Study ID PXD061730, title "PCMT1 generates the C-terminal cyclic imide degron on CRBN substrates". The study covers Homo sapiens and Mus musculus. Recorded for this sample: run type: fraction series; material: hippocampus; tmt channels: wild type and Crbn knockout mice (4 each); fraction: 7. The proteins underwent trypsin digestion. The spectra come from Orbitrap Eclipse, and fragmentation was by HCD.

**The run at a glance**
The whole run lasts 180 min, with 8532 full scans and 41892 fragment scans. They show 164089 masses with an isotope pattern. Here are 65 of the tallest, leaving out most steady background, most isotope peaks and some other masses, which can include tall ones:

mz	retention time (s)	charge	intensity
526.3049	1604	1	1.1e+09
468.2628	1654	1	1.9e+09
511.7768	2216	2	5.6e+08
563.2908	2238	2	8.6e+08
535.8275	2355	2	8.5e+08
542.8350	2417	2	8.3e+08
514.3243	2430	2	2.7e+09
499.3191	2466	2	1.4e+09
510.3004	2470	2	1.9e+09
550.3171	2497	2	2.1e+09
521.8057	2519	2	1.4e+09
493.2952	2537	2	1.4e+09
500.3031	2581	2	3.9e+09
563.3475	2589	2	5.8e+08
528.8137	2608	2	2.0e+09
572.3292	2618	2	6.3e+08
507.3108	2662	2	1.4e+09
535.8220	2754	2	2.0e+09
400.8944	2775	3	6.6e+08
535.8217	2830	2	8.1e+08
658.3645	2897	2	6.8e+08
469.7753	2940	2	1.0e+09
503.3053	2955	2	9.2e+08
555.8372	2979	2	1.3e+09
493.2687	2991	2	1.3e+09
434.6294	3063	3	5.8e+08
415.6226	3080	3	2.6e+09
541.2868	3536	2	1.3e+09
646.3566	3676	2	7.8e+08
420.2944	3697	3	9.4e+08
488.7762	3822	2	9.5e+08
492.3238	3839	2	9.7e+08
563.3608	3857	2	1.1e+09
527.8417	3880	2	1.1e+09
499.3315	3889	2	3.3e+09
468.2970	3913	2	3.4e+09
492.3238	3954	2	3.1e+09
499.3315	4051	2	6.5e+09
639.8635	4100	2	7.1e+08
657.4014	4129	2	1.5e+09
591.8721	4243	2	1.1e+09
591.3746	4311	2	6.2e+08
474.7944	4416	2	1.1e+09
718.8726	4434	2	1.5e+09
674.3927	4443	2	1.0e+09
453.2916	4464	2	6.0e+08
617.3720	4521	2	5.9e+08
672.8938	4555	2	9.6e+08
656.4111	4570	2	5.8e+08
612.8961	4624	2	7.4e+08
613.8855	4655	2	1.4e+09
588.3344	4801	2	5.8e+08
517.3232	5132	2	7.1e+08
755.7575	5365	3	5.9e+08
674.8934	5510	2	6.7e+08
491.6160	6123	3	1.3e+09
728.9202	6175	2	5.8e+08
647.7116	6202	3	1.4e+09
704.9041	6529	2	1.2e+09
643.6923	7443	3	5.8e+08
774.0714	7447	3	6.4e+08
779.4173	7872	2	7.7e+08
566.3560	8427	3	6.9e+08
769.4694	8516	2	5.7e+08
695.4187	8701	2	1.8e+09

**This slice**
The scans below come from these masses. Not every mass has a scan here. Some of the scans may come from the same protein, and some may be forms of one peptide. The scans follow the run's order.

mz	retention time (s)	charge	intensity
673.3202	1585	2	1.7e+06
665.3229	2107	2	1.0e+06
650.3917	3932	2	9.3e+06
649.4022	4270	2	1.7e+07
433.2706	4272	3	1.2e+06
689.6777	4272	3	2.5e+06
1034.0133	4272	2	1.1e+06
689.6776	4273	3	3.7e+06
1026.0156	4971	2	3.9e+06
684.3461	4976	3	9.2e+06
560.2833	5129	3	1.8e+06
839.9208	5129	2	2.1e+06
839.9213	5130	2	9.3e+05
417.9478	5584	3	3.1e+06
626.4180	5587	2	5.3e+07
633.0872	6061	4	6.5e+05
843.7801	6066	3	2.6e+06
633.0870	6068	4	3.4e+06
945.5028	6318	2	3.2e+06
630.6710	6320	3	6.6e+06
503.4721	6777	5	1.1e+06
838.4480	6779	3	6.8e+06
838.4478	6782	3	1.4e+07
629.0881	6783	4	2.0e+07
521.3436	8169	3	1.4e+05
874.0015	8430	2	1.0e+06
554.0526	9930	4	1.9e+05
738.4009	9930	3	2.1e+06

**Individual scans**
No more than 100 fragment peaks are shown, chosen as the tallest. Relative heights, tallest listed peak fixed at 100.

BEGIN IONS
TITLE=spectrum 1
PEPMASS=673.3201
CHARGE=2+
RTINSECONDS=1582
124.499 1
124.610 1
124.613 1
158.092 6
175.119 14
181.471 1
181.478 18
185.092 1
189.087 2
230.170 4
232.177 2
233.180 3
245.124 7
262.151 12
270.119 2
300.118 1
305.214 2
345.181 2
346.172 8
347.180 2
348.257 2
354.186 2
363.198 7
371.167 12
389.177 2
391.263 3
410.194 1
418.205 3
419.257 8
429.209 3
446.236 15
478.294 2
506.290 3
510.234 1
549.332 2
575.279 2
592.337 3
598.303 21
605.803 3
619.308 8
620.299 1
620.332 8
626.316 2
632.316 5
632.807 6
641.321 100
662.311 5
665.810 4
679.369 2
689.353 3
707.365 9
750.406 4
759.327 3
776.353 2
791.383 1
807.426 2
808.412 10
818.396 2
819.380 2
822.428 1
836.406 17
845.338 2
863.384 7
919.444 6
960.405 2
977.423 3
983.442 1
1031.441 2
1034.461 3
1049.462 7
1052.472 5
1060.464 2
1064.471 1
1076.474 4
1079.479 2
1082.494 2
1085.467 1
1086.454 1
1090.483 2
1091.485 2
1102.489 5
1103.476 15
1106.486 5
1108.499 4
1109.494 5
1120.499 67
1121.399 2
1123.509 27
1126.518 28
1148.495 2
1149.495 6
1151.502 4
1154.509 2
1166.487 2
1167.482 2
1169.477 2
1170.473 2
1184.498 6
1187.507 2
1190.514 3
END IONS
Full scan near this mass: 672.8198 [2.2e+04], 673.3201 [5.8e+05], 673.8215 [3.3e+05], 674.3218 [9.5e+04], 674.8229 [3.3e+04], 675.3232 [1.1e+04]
Best hit: [+304.2071]-NSNSEM[+15.9949]TSR (almost certain, 99%)
Peaks accounted for: {"y1-NH3": 158.09, "y1": 175.12, "y2-NH3": 245.12, "y2": 262.15, "intact tag": 305.21, "y3-NH3": 346.17, "y3": 363.20, "a1": 391.26, "b1": 419.26, "y4-CH4SO": 446.24, "a2": 478.29, "b2": 506.29, "y4": 510.23, "y5-CH4SO": 575.28, "a3": 592.34, "b3": 620.33, "precursor-CH4SO++": 641.32, "y6-CH4SO": 662.31, "a4": 679.37, "b4-H2O": 689.35, "b4": 707.37, "y7-CH4SO": 776.35, "a5": 808.41, "b5-H2O": 818.40, "b5-NH3": 819.38, "b5": 836.41, "y8-CH4SO": 863.38, "b6-CH4SO": 919.44, "b6": 983.44}

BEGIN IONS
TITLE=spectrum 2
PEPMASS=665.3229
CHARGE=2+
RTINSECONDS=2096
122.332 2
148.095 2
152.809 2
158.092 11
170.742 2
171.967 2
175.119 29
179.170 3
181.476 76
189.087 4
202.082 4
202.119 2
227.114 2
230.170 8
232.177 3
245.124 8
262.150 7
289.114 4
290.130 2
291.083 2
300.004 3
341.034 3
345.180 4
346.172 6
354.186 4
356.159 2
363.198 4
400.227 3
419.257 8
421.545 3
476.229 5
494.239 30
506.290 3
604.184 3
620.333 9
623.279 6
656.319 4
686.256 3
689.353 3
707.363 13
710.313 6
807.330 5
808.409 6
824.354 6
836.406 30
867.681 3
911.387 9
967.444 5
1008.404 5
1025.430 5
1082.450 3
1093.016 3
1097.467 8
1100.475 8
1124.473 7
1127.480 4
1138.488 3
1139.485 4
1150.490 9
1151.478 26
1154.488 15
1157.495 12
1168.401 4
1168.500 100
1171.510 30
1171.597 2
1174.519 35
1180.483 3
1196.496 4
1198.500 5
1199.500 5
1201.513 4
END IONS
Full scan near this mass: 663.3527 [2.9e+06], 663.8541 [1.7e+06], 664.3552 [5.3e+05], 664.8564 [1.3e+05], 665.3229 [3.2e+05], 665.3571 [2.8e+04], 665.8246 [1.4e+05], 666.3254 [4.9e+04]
Compared with scan 1, the neutral mass is about 15.99 Da lighter. The peaks in common include scan 1's b1, b2, b3, b4, b5, y1, y2 and y3. Moved by the same mass: that scan's b6 to 967.44, y4 to 494.24.
Best hit: [+304.2071]-NSNSEMTSR (almost certain, 99%)
Peaks accounted for: {"y1-NH3": 158.09, "y1": 175.12, "y2-NH3": 245.12, "y2": 262.15, "SNS internal": 289.11, "y3-NH3": 346.17, "y3": 363.20, "b1": 419.26, "y4-H2O": 476.23, "y4": 494.24, "b2": 506.29, "b3": 620.33, "y5": 623.28, "precursor-H2O++": 656.32, "b4-H2O": 689.35, "b4": 707.36, "y6": 710.31, "y7-NH3": 807.33, "a5": 808.41, "y7": 824.35, "b5": 836.41, "y8": 911.39, "b6": 967.44, "b8-NH3": 1138.49, "b8-NH3 M+1": 1139.49}

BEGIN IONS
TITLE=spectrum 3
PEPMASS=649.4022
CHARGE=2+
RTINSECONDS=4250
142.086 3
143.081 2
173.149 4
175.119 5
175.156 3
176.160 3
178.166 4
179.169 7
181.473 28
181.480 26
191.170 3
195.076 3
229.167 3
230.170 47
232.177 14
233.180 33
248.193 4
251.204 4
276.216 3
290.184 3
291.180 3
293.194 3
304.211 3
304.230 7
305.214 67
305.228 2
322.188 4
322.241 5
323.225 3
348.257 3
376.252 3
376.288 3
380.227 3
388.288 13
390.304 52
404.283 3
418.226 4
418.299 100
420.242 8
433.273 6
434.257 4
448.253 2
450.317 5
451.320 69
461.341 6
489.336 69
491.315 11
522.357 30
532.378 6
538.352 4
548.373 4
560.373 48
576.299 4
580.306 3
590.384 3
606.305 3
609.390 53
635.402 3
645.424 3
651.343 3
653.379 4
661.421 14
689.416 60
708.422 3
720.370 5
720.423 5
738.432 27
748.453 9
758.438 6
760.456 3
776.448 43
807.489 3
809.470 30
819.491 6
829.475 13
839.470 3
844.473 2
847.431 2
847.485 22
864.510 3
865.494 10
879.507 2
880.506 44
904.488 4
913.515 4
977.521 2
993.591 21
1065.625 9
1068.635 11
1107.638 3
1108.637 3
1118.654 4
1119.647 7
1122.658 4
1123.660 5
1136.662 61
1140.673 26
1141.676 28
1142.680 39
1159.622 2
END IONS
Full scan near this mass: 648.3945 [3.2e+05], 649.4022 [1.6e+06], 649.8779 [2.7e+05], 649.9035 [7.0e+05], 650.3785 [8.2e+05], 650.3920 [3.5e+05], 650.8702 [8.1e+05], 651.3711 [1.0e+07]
Best hit: [+304.2071]-LAAESAK[+304.2071] (almost certain, 99%)
Peaks accounted for: {"AA internal": 143.08, "intact tag": 305.21, "a1": 390.30, "b1": 418.30, "y1": 451.32, "a2": 461.34, "b2": 489.34, "y2": 522.36, "a3": 532.38, "b3": 560.37, "y3": 609.39, "a4": 661.42, "b4": 689.42, "y4-H2O": 720.42, "y4": 738.43, "a5": 748.45, "b5-H2O": 758.44, "b5": 776.45, "y5": 809.47, "a6": 819.49, "b6-H2O": 829.48, "b6": 847.49, "y6": 880.51}

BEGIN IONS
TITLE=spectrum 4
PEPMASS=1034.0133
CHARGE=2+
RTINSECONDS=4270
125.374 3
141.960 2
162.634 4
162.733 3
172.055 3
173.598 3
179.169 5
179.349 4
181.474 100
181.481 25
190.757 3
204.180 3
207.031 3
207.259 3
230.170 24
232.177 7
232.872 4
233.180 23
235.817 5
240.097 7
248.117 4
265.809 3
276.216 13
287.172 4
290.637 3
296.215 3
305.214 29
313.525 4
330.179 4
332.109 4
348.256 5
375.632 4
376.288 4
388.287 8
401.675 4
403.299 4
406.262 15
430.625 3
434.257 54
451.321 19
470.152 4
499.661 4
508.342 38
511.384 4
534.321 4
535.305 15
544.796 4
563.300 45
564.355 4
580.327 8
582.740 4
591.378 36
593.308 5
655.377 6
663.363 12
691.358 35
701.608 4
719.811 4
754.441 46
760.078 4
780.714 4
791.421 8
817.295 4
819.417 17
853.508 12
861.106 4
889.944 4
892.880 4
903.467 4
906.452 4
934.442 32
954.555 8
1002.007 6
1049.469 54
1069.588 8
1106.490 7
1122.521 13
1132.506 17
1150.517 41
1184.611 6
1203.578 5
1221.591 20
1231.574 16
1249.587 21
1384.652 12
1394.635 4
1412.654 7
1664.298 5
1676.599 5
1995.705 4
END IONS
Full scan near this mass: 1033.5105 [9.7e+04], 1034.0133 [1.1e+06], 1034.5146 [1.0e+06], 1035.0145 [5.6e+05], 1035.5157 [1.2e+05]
Best hit: [+304.2071]-EEQQDDTVYM[+15.9949]GK[+304.2071] (almost certain, 99%)
Peaks accounted for: {"intact tag": 305.21, "DDT internal": 332.11, "a1": 406.26, "b1": 434.26, "y1": 451.32, "y2": 508.34, "a2": 535.31, "b2": 563.30, "y3-CH4SO": 591.38, "y3": 655.38, "a3": 663.36, "b3": 691.36, "y4-CH4SO": 754.44, "a4": 791.42, "b4": 819.42, "y5-CH4SO": 853.51, "a5": 906.45, "b5": 934.44, "y6-CH4SO": 954.56, "b6": 1049.47, "y7-CH4SO": 1069.59, "a7": 1122.52, "b7-H2O": 1132.51, "b7": 1150.52, "y8-CH4SO": 1184.61, "a8": 1221.59, "b8-H2O": 1231.57, "b8": 1249.59, "a9": 1384.65, "b9-H2O": 1394.64, "b9": 1412.65}

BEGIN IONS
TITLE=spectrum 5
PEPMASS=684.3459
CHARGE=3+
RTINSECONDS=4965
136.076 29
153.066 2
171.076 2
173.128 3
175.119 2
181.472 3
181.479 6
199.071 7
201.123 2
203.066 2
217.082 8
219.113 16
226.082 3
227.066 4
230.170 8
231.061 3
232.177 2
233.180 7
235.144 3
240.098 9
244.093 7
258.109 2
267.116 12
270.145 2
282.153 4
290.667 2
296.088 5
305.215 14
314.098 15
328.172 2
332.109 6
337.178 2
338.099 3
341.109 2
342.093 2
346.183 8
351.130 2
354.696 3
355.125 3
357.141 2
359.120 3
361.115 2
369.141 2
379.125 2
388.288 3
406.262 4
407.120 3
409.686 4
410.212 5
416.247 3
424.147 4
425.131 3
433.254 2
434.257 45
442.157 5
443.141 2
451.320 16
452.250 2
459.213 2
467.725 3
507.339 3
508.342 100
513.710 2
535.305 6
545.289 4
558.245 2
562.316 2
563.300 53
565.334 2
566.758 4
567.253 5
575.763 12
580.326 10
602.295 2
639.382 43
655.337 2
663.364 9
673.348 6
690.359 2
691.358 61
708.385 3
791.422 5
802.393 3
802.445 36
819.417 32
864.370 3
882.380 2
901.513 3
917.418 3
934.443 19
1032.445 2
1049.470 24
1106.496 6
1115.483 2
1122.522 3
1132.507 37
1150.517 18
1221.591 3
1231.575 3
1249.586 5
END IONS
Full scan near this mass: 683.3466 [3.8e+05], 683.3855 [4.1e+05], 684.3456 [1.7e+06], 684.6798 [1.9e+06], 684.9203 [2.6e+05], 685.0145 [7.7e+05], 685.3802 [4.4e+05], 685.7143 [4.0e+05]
Relative to scan 4, this peptide measures about 16.00 Da lighter. The peaks in common include scan 4's b3, b4, b5, b6, b7, b8, y1 and y2. Shifted by that mass: scan 4's y3 to 639.38.
Best hit: [+304.2071]-EEQQDDTVYMGK[+304.2071] (almost certain, 99%)
Peaks accounted for: {"imm Y": 136.08, "TV-CO internal": 173.13, "DT-H2O internal": 199.07, "TV internal": 201.12, "DD-CO internal": 203.07, "DT internal": 217.08, "DD internal": 231.06, "EQ-H2O internal": 240.10, "QD internal": 244.09, "EQ internal": 258.11, "intact tag": 305.22, "DDT-H2O internal": 314.10, "DDT internal": 332.11, "QDD internal": 359.12, "a1": 406.26, "b1": 434.26, "y1": 451.32, "y2": 508.34, "a2": 535.31, "b2-H2O": 545.29, "b2": 563.30, "y3": 639.38, "a3": 663.36, "b3-H2O": 673.35, "b3": 691.36, "a4": 791.42, "b4-NH3": 802.39, "y4": 802.45, "b4": 819.42, "y5": 901.51, "b5-NH3": 917.42, "b5": 934.44, "b6-NH3": 1032.45, "b6": 1049.47, "a7": 1122.52, "b7-H2O": 1132.51, "b7": 1150.52, "a8": 1221.59, "b8-H2O": 1231.58, "b8": 1249.59}

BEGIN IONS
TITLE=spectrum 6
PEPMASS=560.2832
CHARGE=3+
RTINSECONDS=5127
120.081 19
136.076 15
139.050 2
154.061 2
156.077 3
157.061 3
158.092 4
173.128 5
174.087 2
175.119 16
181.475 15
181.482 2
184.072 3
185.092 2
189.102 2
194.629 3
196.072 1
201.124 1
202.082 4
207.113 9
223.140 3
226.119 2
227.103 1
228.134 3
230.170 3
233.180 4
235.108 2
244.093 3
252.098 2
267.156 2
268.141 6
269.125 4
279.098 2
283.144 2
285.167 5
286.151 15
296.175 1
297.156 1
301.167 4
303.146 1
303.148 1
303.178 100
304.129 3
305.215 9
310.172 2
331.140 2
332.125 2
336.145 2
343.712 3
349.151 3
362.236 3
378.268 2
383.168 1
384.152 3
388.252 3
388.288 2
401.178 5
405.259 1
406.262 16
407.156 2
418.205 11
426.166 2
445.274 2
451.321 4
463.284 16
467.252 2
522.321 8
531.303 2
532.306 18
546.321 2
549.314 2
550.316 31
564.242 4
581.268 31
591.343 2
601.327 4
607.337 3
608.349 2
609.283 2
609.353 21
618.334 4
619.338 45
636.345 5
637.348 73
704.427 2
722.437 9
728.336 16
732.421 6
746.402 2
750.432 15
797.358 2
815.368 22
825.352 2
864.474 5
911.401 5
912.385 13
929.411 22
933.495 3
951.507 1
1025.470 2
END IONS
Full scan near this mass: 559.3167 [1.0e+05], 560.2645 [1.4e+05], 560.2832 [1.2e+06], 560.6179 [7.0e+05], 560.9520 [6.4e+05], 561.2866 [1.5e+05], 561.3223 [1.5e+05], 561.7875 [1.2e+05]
Best hit: [+304.2071]-TGSSLNSFYDQR (almost certain, 99%)
Peaks accounted for: {"imm F": 120.08, "imm Y": 136.08, "y1-NH3": 158.09, "SL-CO internal": 173.13, "NS-CO internal": 174.09, "y1": 175.12, "NS-H2O internal": 184.07, "SL internal": 201.12, "NS internal": 202.08, "SF-CO internal": 207.11, "LN internal": 228.13, "SF internal": 235.11, "DQ internal": 244.09, "YD internal": 279.10, "y2-H2O": 285.17, "y2-NH3": 286.15, "y2": 303.18, "intact tag": 305.22, "NSF-H2O internal": 331.14, "NSF internal": 349.15, "a1": 378.27, "y3-NH3": 401.18, "b1": 406.26, "YDQ internal": 407.16, "y3": 418.21, "FYD internal": 426.17, "b2-H2O": 445.27, "b2": 463.28, "a3": 522.32, "b3-H2O": 532.31, "b3": 550.32, "y4-NH3": 564.24, "y4": 581.27, "a4": 609.35, "b4-H2O": 619.34, "b4": 637.35, "a5": 722.44, "y5": 728.34, "b5-H2O": 732.42, "b5": 750.43, "y6-H2O": 797.36, "y6": 815.37, "b6": 864.47, "y7-H2O": 911.40, "y7-NH3": 912.39, "y7": 929.41, "b7-H2O": 933.50, "b7": 951.51, "y8-NH3": 1025.47}

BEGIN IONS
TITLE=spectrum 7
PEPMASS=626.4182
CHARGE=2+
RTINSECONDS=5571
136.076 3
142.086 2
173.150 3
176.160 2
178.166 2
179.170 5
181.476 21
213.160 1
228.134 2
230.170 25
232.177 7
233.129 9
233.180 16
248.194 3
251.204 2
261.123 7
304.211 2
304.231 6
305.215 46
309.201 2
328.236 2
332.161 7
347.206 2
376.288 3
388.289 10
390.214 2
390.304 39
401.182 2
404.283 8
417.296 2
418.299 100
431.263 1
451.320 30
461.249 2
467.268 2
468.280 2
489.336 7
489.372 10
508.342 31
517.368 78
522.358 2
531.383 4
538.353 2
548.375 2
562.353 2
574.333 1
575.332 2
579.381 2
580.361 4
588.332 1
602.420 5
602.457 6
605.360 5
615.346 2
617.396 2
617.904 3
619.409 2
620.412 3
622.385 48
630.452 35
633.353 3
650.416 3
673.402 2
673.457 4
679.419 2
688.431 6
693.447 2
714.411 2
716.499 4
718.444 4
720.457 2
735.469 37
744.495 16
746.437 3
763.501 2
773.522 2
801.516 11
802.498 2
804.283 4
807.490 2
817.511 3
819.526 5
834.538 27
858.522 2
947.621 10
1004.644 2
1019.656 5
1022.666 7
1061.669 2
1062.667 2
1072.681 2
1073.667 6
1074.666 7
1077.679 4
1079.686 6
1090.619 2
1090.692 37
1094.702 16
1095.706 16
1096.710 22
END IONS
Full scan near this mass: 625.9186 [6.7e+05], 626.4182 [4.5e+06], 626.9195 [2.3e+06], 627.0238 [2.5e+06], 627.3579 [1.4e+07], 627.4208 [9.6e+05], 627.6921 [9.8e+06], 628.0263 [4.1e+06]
Best hit: [+304.2071]-LLAAAGK[+304.2071] (highly likely, 95%)
Peaks accounted for: {"intact tag": 305.22, "a1": 390.30, "b1": 418.30, "y1": 451.32, "y2": 508.34, "b2": 531.38, "y3-NH3": 562.35, "y3": 579.38, "b3": 602.42, "precursor-NH3++": 617.90, "y4": 650.42, "b4": 673.46, "a5": 716.50, "b5": 744.50, "a6": 773.52, "b6": 801.52, "y6-NH3": 817.51, "y6": 834.54}

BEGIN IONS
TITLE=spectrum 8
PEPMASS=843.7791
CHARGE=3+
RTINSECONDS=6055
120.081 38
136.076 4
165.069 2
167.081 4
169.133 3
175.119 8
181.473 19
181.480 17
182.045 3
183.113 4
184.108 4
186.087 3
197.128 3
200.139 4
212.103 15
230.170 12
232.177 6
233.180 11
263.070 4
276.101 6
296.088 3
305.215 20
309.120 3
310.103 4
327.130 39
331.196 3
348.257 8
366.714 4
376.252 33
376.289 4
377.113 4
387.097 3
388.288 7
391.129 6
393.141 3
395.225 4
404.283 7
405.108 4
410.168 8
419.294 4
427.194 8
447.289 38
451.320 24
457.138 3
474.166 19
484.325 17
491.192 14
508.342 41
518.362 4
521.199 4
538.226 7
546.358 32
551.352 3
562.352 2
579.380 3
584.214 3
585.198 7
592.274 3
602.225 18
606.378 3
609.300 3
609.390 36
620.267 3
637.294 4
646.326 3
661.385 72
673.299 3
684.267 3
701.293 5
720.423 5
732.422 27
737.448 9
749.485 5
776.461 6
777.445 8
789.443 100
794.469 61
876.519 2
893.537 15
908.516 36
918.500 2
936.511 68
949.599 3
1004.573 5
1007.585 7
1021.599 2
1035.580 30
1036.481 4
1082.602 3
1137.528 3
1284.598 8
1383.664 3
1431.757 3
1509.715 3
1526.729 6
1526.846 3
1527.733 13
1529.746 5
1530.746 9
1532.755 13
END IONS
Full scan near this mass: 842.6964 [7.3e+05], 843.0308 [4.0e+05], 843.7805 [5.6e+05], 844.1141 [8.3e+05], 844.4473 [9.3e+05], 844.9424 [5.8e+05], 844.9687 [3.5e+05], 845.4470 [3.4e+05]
Best hit: [+304.2071]-AAVDAGFVPNDM[+15.9949]QVGQTGK[+304.2071] (almost certain, 99%)
Peaks accounted for: {"imm F": 120.08, "VP-CO internal": 169.13, "PN-CO internal": 184.11, "GQ internal": 186.09, "VP internal": 197.13, "PN internal": 212.10, "DM[+15.9949] internal": 263.07, "M[+15.9949]Q internal": 276.10, "intact tag": 305.22, "PND internal": 327.13, "a1": 348.26, "b1": 376.25, "NDM[+15.9949] internal": 377.11, "DM[+15.9949]Q internal": 391.13, "a2": 419.29, "b2": 447.29, "y1": 451.32, "PNDM[+15.9949] internal": 474.17, "y2": 508.34, "a3": 518.36, "b3": 546.36, "PNDM[+15.9949]Q internal": 602.23, "y3": 609.39, "b4": 661.39, "PNDM[+15.9949]QV internal": 701.29, "y4-NH3": 720.42, "b5": 732.42, "y4": 737.45, "y5-H2O": 776.46, "y5-NH3": 777.45, "b6": 789.44, "y5": 794.47, "y6-NH3": 876.52, "y6": 893.54, "a7": 908.52, "b7-H2O": 918.50, "b7": 936.51, "y7-NH3": 1004.57, "a8": 1007.59, "y7": 1021.60, "b8": 1035.58}

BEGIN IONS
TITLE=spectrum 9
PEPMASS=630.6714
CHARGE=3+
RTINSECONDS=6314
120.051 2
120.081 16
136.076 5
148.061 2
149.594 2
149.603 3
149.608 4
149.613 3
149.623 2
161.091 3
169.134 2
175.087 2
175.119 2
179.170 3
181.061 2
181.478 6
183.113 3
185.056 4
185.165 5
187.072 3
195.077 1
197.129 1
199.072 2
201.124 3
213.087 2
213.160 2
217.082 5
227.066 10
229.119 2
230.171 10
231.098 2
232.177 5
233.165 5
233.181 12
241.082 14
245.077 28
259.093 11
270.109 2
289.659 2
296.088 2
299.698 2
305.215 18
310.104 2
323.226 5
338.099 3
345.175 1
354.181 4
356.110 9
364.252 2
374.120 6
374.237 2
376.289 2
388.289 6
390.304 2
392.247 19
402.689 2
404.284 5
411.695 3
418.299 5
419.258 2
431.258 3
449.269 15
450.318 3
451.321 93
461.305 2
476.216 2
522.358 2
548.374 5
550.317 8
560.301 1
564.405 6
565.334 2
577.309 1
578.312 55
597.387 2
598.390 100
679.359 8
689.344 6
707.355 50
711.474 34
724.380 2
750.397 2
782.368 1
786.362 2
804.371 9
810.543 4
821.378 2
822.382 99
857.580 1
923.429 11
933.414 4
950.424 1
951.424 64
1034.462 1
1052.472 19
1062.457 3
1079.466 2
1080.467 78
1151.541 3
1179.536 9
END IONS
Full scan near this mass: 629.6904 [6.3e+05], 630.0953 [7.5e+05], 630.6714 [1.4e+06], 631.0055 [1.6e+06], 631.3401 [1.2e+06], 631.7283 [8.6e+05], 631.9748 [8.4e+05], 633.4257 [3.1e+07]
Best hit: [+304.2071]-SGEEDEEVLFK[+304.2071] (almost certain, 99%)
Peaks accounted for: {"imm F": 120.08, "VL-CO internal": 185.17, "GE internal": 187.07, "EV-CO internal": 201.12, "VL internal": 213.16, "ED-CO internal": 217.08, "ED-H2O internal": 227.07, "EV internal": 229.12, "EE-CO internal": 231.10, "EE-H2O internal": 241.08, "ED internal": 245.08, "EE internal": 259.09, "y2++": 299.70, "intact tag": 305.22, "EED-H2O internal": 356.11, "a1": 364.25, "EED internal": 374.12, "b1": 392.25, "b2-H2O": 431.26, "b2": 449.27, "y1": 451.32, "a3": 550.32, "b3-H2O": 560.30, "b3": 578.31, "y2": 598.39, "a4": 679.36, "b4-H2O": 689.34, "b4": 707.36, "y3": 711.47, "b5-H2O": 804.37, "y4": 810.54, "b5": 822.38, "a6": 923.43, "b6-H2O": 933.41, "b6": 951.42, "a7": 1052.47, "b7-H2O": 1062.46, "b7": 1080.47, "a8": 1151.54, "b8": 1179.54}

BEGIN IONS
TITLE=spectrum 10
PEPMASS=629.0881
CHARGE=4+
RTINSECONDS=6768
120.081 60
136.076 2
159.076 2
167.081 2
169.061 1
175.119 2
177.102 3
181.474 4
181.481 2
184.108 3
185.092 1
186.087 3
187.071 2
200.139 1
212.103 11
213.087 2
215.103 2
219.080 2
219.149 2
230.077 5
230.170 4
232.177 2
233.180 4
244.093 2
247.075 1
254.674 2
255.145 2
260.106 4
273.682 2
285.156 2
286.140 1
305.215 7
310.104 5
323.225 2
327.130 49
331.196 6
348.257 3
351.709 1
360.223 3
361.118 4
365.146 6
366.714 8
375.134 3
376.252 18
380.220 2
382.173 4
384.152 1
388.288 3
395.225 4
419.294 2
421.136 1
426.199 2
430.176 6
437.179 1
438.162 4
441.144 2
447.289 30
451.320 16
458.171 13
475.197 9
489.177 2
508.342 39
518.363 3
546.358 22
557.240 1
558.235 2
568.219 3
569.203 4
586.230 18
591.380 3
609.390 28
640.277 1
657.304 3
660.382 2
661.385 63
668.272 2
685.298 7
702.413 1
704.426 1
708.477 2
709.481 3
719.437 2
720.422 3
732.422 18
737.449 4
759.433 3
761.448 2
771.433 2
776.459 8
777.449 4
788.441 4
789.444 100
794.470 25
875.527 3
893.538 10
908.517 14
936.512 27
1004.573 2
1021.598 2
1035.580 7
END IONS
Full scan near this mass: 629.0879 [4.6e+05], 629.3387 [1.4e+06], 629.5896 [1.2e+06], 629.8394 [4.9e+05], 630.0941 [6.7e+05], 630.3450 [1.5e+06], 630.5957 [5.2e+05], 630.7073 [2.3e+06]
Against scan 8, the neutral mass is about 15.99 Da lighter. The peaks in common include that scan's b8, y1, y2, y3, y4, y5, y6 and y7.
Best hit: [+304.2071]-AAVDAGFVPNDMQVGQTGK[+304.2071] (almost certain, 99%)
Peaks accounted for: {"imm F": 120.08, "TG internal": 159.08, "PN-CO internal": 184.11, "GQ internal": 186.09, "DA internal": 187.07, "PN internal": 212.10, "VD internal": 215.10, "DM-CO internal": 219.08, "ND internal": 230.08, "DAG internal": 244.09, "DM internal": 247.08, "y2++": 254.67, "MQ internal": 260.11, "QVG internal": 285.16, "AVD internal": 286.14, "intact tag": 305.22, "PND internal": 327.13, "a1": 348.26, "y4-H2O++": 360.22, "NDM internal": 361.12, "DMQ internal": 375.13, "b1": 376.25, "a2": 419.29, "VPND internal": 426.20, "b2": 447.29, "y1": 451.32, "PNDM internal": 458.17, "NDMQ internal": 489.18, "y2": 508.34, "a3": 518.36, "b3": 546.36, "PNDMQ internal": 586.23, "y3-H2O": 591.38, "y3": 609.39, "b4": 661.39, "PNDMQV internal": 685.30, "a5": 704.43, "y4-H2O": 719.44, "y4-NH3": 720.42, "b5": 732.42, "y4": 737.45, "a6": 761.45, "b6-H2O": 771.43, "y5-H2O": 776.46, "y5-NH3": 777.45, "b6": 789.44, "y5": 794.47, "y6-H2O": 875.53, "y6": 893.54, "a7": 908.52, "b7": 936.51, "y7-NH3": 1004.57, "y7": 1021.60, "b8": 1035.58}

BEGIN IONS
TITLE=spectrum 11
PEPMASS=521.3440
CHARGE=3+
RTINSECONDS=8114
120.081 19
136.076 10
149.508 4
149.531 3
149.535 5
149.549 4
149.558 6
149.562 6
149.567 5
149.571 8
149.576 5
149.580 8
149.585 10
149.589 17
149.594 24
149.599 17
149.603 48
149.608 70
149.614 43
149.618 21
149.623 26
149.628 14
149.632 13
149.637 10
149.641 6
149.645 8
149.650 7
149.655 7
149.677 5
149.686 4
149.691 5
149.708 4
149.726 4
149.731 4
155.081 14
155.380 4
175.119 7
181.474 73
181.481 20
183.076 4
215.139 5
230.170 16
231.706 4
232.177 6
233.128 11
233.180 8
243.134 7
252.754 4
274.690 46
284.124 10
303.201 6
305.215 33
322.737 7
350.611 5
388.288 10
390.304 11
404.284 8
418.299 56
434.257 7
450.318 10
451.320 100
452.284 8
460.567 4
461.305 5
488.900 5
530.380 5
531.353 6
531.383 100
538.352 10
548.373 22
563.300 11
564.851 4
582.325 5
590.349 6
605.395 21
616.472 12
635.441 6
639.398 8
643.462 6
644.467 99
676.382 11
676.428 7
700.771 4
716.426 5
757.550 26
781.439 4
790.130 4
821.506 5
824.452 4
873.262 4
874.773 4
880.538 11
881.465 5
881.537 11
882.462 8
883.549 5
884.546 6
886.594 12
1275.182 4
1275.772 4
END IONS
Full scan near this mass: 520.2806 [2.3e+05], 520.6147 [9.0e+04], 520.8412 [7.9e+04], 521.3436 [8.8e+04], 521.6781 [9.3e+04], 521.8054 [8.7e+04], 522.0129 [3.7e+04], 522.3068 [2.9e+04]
Best hit: [+304.2071]-ILLLEAGPK[+304.2071] (almost certain, 99%)
Peaks accounted for: {"y2++": 274.69, "y3++": 303.20, "intact tag": 305.22, "a1": 390.30, "b1": 418.30, "y1": 451.32, "b2": 531.38, "y2": 548.37, "y3": 605.40, "a3": 616.47, "b3": 644.47, "y4": 676.43, "b4": 757.55, "b5": 886.59}

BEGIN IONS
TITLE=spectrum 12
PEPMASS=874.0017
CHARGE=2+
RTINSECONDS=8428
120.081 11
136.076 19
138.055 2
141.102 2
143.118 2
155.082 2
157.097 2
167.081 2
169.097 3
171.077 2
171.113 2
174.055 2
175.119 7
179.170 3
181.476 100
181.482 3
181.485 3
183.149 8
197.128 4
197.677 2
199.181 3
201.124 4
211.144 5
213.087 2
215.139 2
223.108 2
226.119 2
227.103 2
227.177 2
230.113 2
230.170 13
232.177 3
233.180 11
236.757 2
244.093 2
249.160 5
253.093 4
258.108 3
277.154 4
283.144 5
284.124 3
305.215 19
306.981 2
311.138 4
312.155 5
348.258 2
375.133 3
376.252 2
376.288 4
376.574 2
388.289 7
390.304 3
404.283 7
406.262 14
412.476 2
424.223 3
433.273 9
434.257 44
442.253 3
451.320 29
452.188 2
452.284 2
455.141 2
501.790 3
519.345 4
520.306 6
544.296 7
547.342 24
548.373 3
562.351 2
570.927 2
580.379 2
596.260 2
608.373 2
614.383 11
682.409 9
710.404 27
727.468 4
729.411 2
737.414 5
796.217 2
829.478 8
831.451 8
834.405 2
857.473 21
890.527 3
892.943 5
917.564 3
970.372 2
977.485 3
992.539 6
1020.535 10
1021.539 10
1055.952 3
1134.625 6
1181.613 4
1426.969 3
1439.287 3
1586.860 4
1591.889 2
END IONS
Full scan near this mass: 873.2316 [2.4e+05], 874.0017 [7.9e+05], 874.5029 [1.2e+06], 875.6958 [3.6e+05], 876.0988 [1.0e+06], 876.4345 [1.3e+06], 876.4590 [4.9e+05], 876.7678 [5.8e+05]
Best hit: [+304.2071]-ELYFYIYK[+304.2071] (almost certain, 99%)
Peaks accounted for: {"imm F": 120.08, "imm Y": 136.08, "intact tag": 305.22, "a1": 406.26, "LYF internal": 424.22, "b1": 434.26, "y1": 451.32, "a2": 519.35, "b2": 547.34, "y2": 614.38, "a3": 682.41, "b3": 710.40, "y3": 727.47, "a4": 829.48, "b4": 857.47, "y4": 890.53, "a5": 992.54, "b5": 1020.54, "b5 M+1": 1021.54}

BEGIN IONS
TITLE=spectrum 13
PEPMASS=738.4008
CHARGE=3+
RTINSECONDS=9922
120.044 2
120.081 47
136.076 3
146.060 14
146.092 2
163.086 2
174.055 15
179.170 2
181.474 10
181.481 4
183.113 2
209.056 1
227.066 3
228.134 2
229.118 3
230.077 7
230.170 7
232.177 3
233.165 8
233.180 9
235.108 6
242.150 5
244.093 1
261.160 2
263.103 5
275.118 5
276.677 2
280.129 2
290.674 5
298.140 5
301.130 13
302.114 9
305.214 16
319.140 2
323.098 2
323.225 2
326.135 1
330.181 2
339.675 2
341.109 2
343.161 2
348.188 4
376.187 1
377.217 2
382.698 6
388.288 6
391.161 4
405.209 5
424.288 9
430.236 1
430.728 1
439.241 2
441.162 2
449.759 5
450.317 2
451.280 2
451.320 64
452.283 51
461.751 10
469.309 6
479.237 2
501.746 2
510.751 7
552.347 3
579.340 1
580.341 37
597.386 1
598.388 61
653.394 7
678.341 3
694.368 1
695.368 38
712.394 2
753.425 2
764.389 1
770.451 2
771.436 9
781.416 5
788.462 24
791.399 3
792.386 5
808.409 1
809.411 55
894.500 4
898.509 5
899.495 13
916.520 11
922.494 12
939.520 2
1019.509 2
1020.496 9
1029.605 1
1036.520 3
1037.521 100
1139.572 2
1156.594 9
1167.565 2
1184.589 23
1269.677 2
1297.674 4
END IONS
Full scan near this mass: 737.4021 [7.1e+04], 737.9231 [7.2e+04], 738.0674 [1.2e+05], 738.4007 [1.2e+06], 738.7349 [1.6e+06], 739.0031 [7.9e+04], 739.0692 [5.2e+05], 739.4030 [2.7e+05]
Best hit: [+304.2071]-FQDNLDFIQW[+3.9949]FK[+304.2071] (highly likely, 90%)
Peaks accounted for: {"imm F": 120.08, "NL internal": 228.13, "LD internal": 229.12, "DN internal": 230.08, "FI-CO internal": 233.17, "DF-CO internal": 235.11, "IQ internal": 242.15, "QD internal": 244.09, "FI internal": 261.16, "DF internal": 263.10, "intact tag": 305.21, "QW[+3.9949] internal": 319.14, "DNL internal": 343.16, "LDF internal": 376.19, "a1": 424.29, "y1": 451.32, "b1": 452.28, "a2": 552.35, "b2": 580.34, "y2": 598.39, "b3-NH3": 678.34, "b3": 695.37, "y3-H2O": 770.45, "y3-NH3": 771.44, "a4": 781.42, "y3": 788.46, "b4-H2O": 791.40, "b4-NH3": 792.39, "b4": 809.41, "a5": 894.50, "y4-H2O": 898.51, "y4-NH3": 899.50, "y4": 916.52, "b5": 922.49, "b6-H2O": 1019.51, "b6-NH3": 1020.50, "y5": 1029.61, "b6": 1037.52, "a7": 1156.59, "b7-NH3": 1167.57, "b7": 1184.59, "a8": 1269.68, "b8": 1297.67}

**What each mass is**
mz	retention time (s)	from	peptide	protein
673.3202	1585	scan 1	[+304.2071]-NSNSEM[+15.9949]TSR	Ranbp2
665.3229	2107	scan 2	[+304.2071]-NSNSEMTSR	Ranbp2
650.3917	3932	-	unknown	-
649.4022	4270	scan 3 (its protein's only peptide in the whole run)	[+304.2071]-LAAESAK[+304.2071]	Nova2 (rests on one peptide)
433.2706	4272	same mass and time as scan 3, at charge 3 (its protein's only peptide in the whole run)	[+304.2071]-LAAESAK[+304.2071]	Nova2 (rests on one peptide)
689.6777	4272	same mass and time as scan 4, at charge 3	[+304.2071]-EEQQDDTVYM[+15.9949]GK[+304.2071]	Dctn1
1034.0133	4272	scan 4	[+304.2071]-EEQQDDTVYM[+15.9949]GK[+304.2071]	Dctn1
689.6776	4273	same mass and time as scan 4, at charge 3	[+304.2071]-EEQQDDTVYM[+15.9949]GK[+304.2071]	Dctn1
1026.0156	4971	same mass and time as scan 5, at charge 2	[+304.2071]-EEQQDDTVYMGK[+304.2071]	Dctn1
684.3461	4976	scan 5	[+304.2071]-EEQQDDTVYMGK[+304.2071]	Dctn1
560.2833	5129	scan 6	[+304.2071]-TGSSLNSFYDQR	Ranbp2
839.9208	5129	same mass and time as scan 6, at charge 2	[+304.2071]-TGSSLNSFYDQR	Ranbp2
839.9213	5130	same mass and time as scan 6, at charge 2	[+304.2071]-TGSSLNSFYDQR	Ranbp2
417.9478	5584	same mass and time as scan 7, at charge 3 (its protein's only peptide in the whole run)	[+304.2071]-LLAAAGK[+304.2071]	ANKRD30B (or a close relative) (rests on one peptide)
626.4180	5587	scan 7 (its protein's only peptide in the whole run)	[+304.2071]-LLAAAGK[+304.2071]	ANKRD30B (or a close relative) (rests on one peptide)
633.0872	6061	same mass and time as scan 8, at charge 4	[+304.2071]-AAVDAGFVPNDM[+15.9949]QVGQTGK[+304.2071]	Etfa
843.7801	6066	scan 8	[+304.2071]-AAVDAGFVPNDM[+15.9949]QVGQTGK[+304.2071]	Etfa
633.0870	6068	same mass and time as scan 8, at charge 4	[+304.2071]-AAVDAGFVPNDM[+15.9949]QVGQTGK[+304.2071]	Etfa
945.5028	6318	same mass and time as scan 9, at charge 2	[+304.2071]-SGEEDEEVLFK[+304.2071]	Ranbp2
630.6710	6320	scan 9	[+304.2071]-SGEEDEEVLFK[+304.2071]	Ranbp2
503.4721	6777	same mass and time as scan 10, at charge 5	[+304.2071]-AAVDAGFVPNDMQVGQTGK[+304.2071]	Etfa
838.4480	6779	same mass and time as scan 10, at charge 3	[+304.2071]-AAVDAGFVPNDMQVGQTGK[+304.2071]	Etfa
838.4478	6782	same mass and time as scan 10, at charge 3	[+304.2071]-AAVDAGFVPNDMQVGQTGK[+304.2071]	Etfa
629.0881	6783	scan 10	[+304.2071]-AAVDAGFVPNDMQVGQTGK[+304.2071]	Etfa
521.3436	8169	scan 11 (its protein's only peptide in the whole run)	[+304.2071]-ILLLEAGPK[+304.2071]	Coq6 (rests on one peptide)
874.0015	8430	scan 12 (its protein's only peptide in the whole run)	[+304.2071]-ELYFYIYK[+304.2071]	WDR20 (rests on one peptide)
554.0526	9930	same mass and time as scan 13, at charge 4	[+304.2071]-FQDNLDFIQW[+3.9949]FK[+304.2071]	Mapre2
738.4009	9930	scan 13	[+304.2071]-FQDNLDFIQW[+3.9949]FK[+304.2071]	Mapre2

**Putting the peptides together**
- Scans 1, 2, 6 and 9: 3 peptides of E3 SUMO-protein ligase RanBP2 (Ranbp2, Q9ERU9). These scans cover residues 585-596, 2393-2401 and 2754-2764 of its 3053 residues.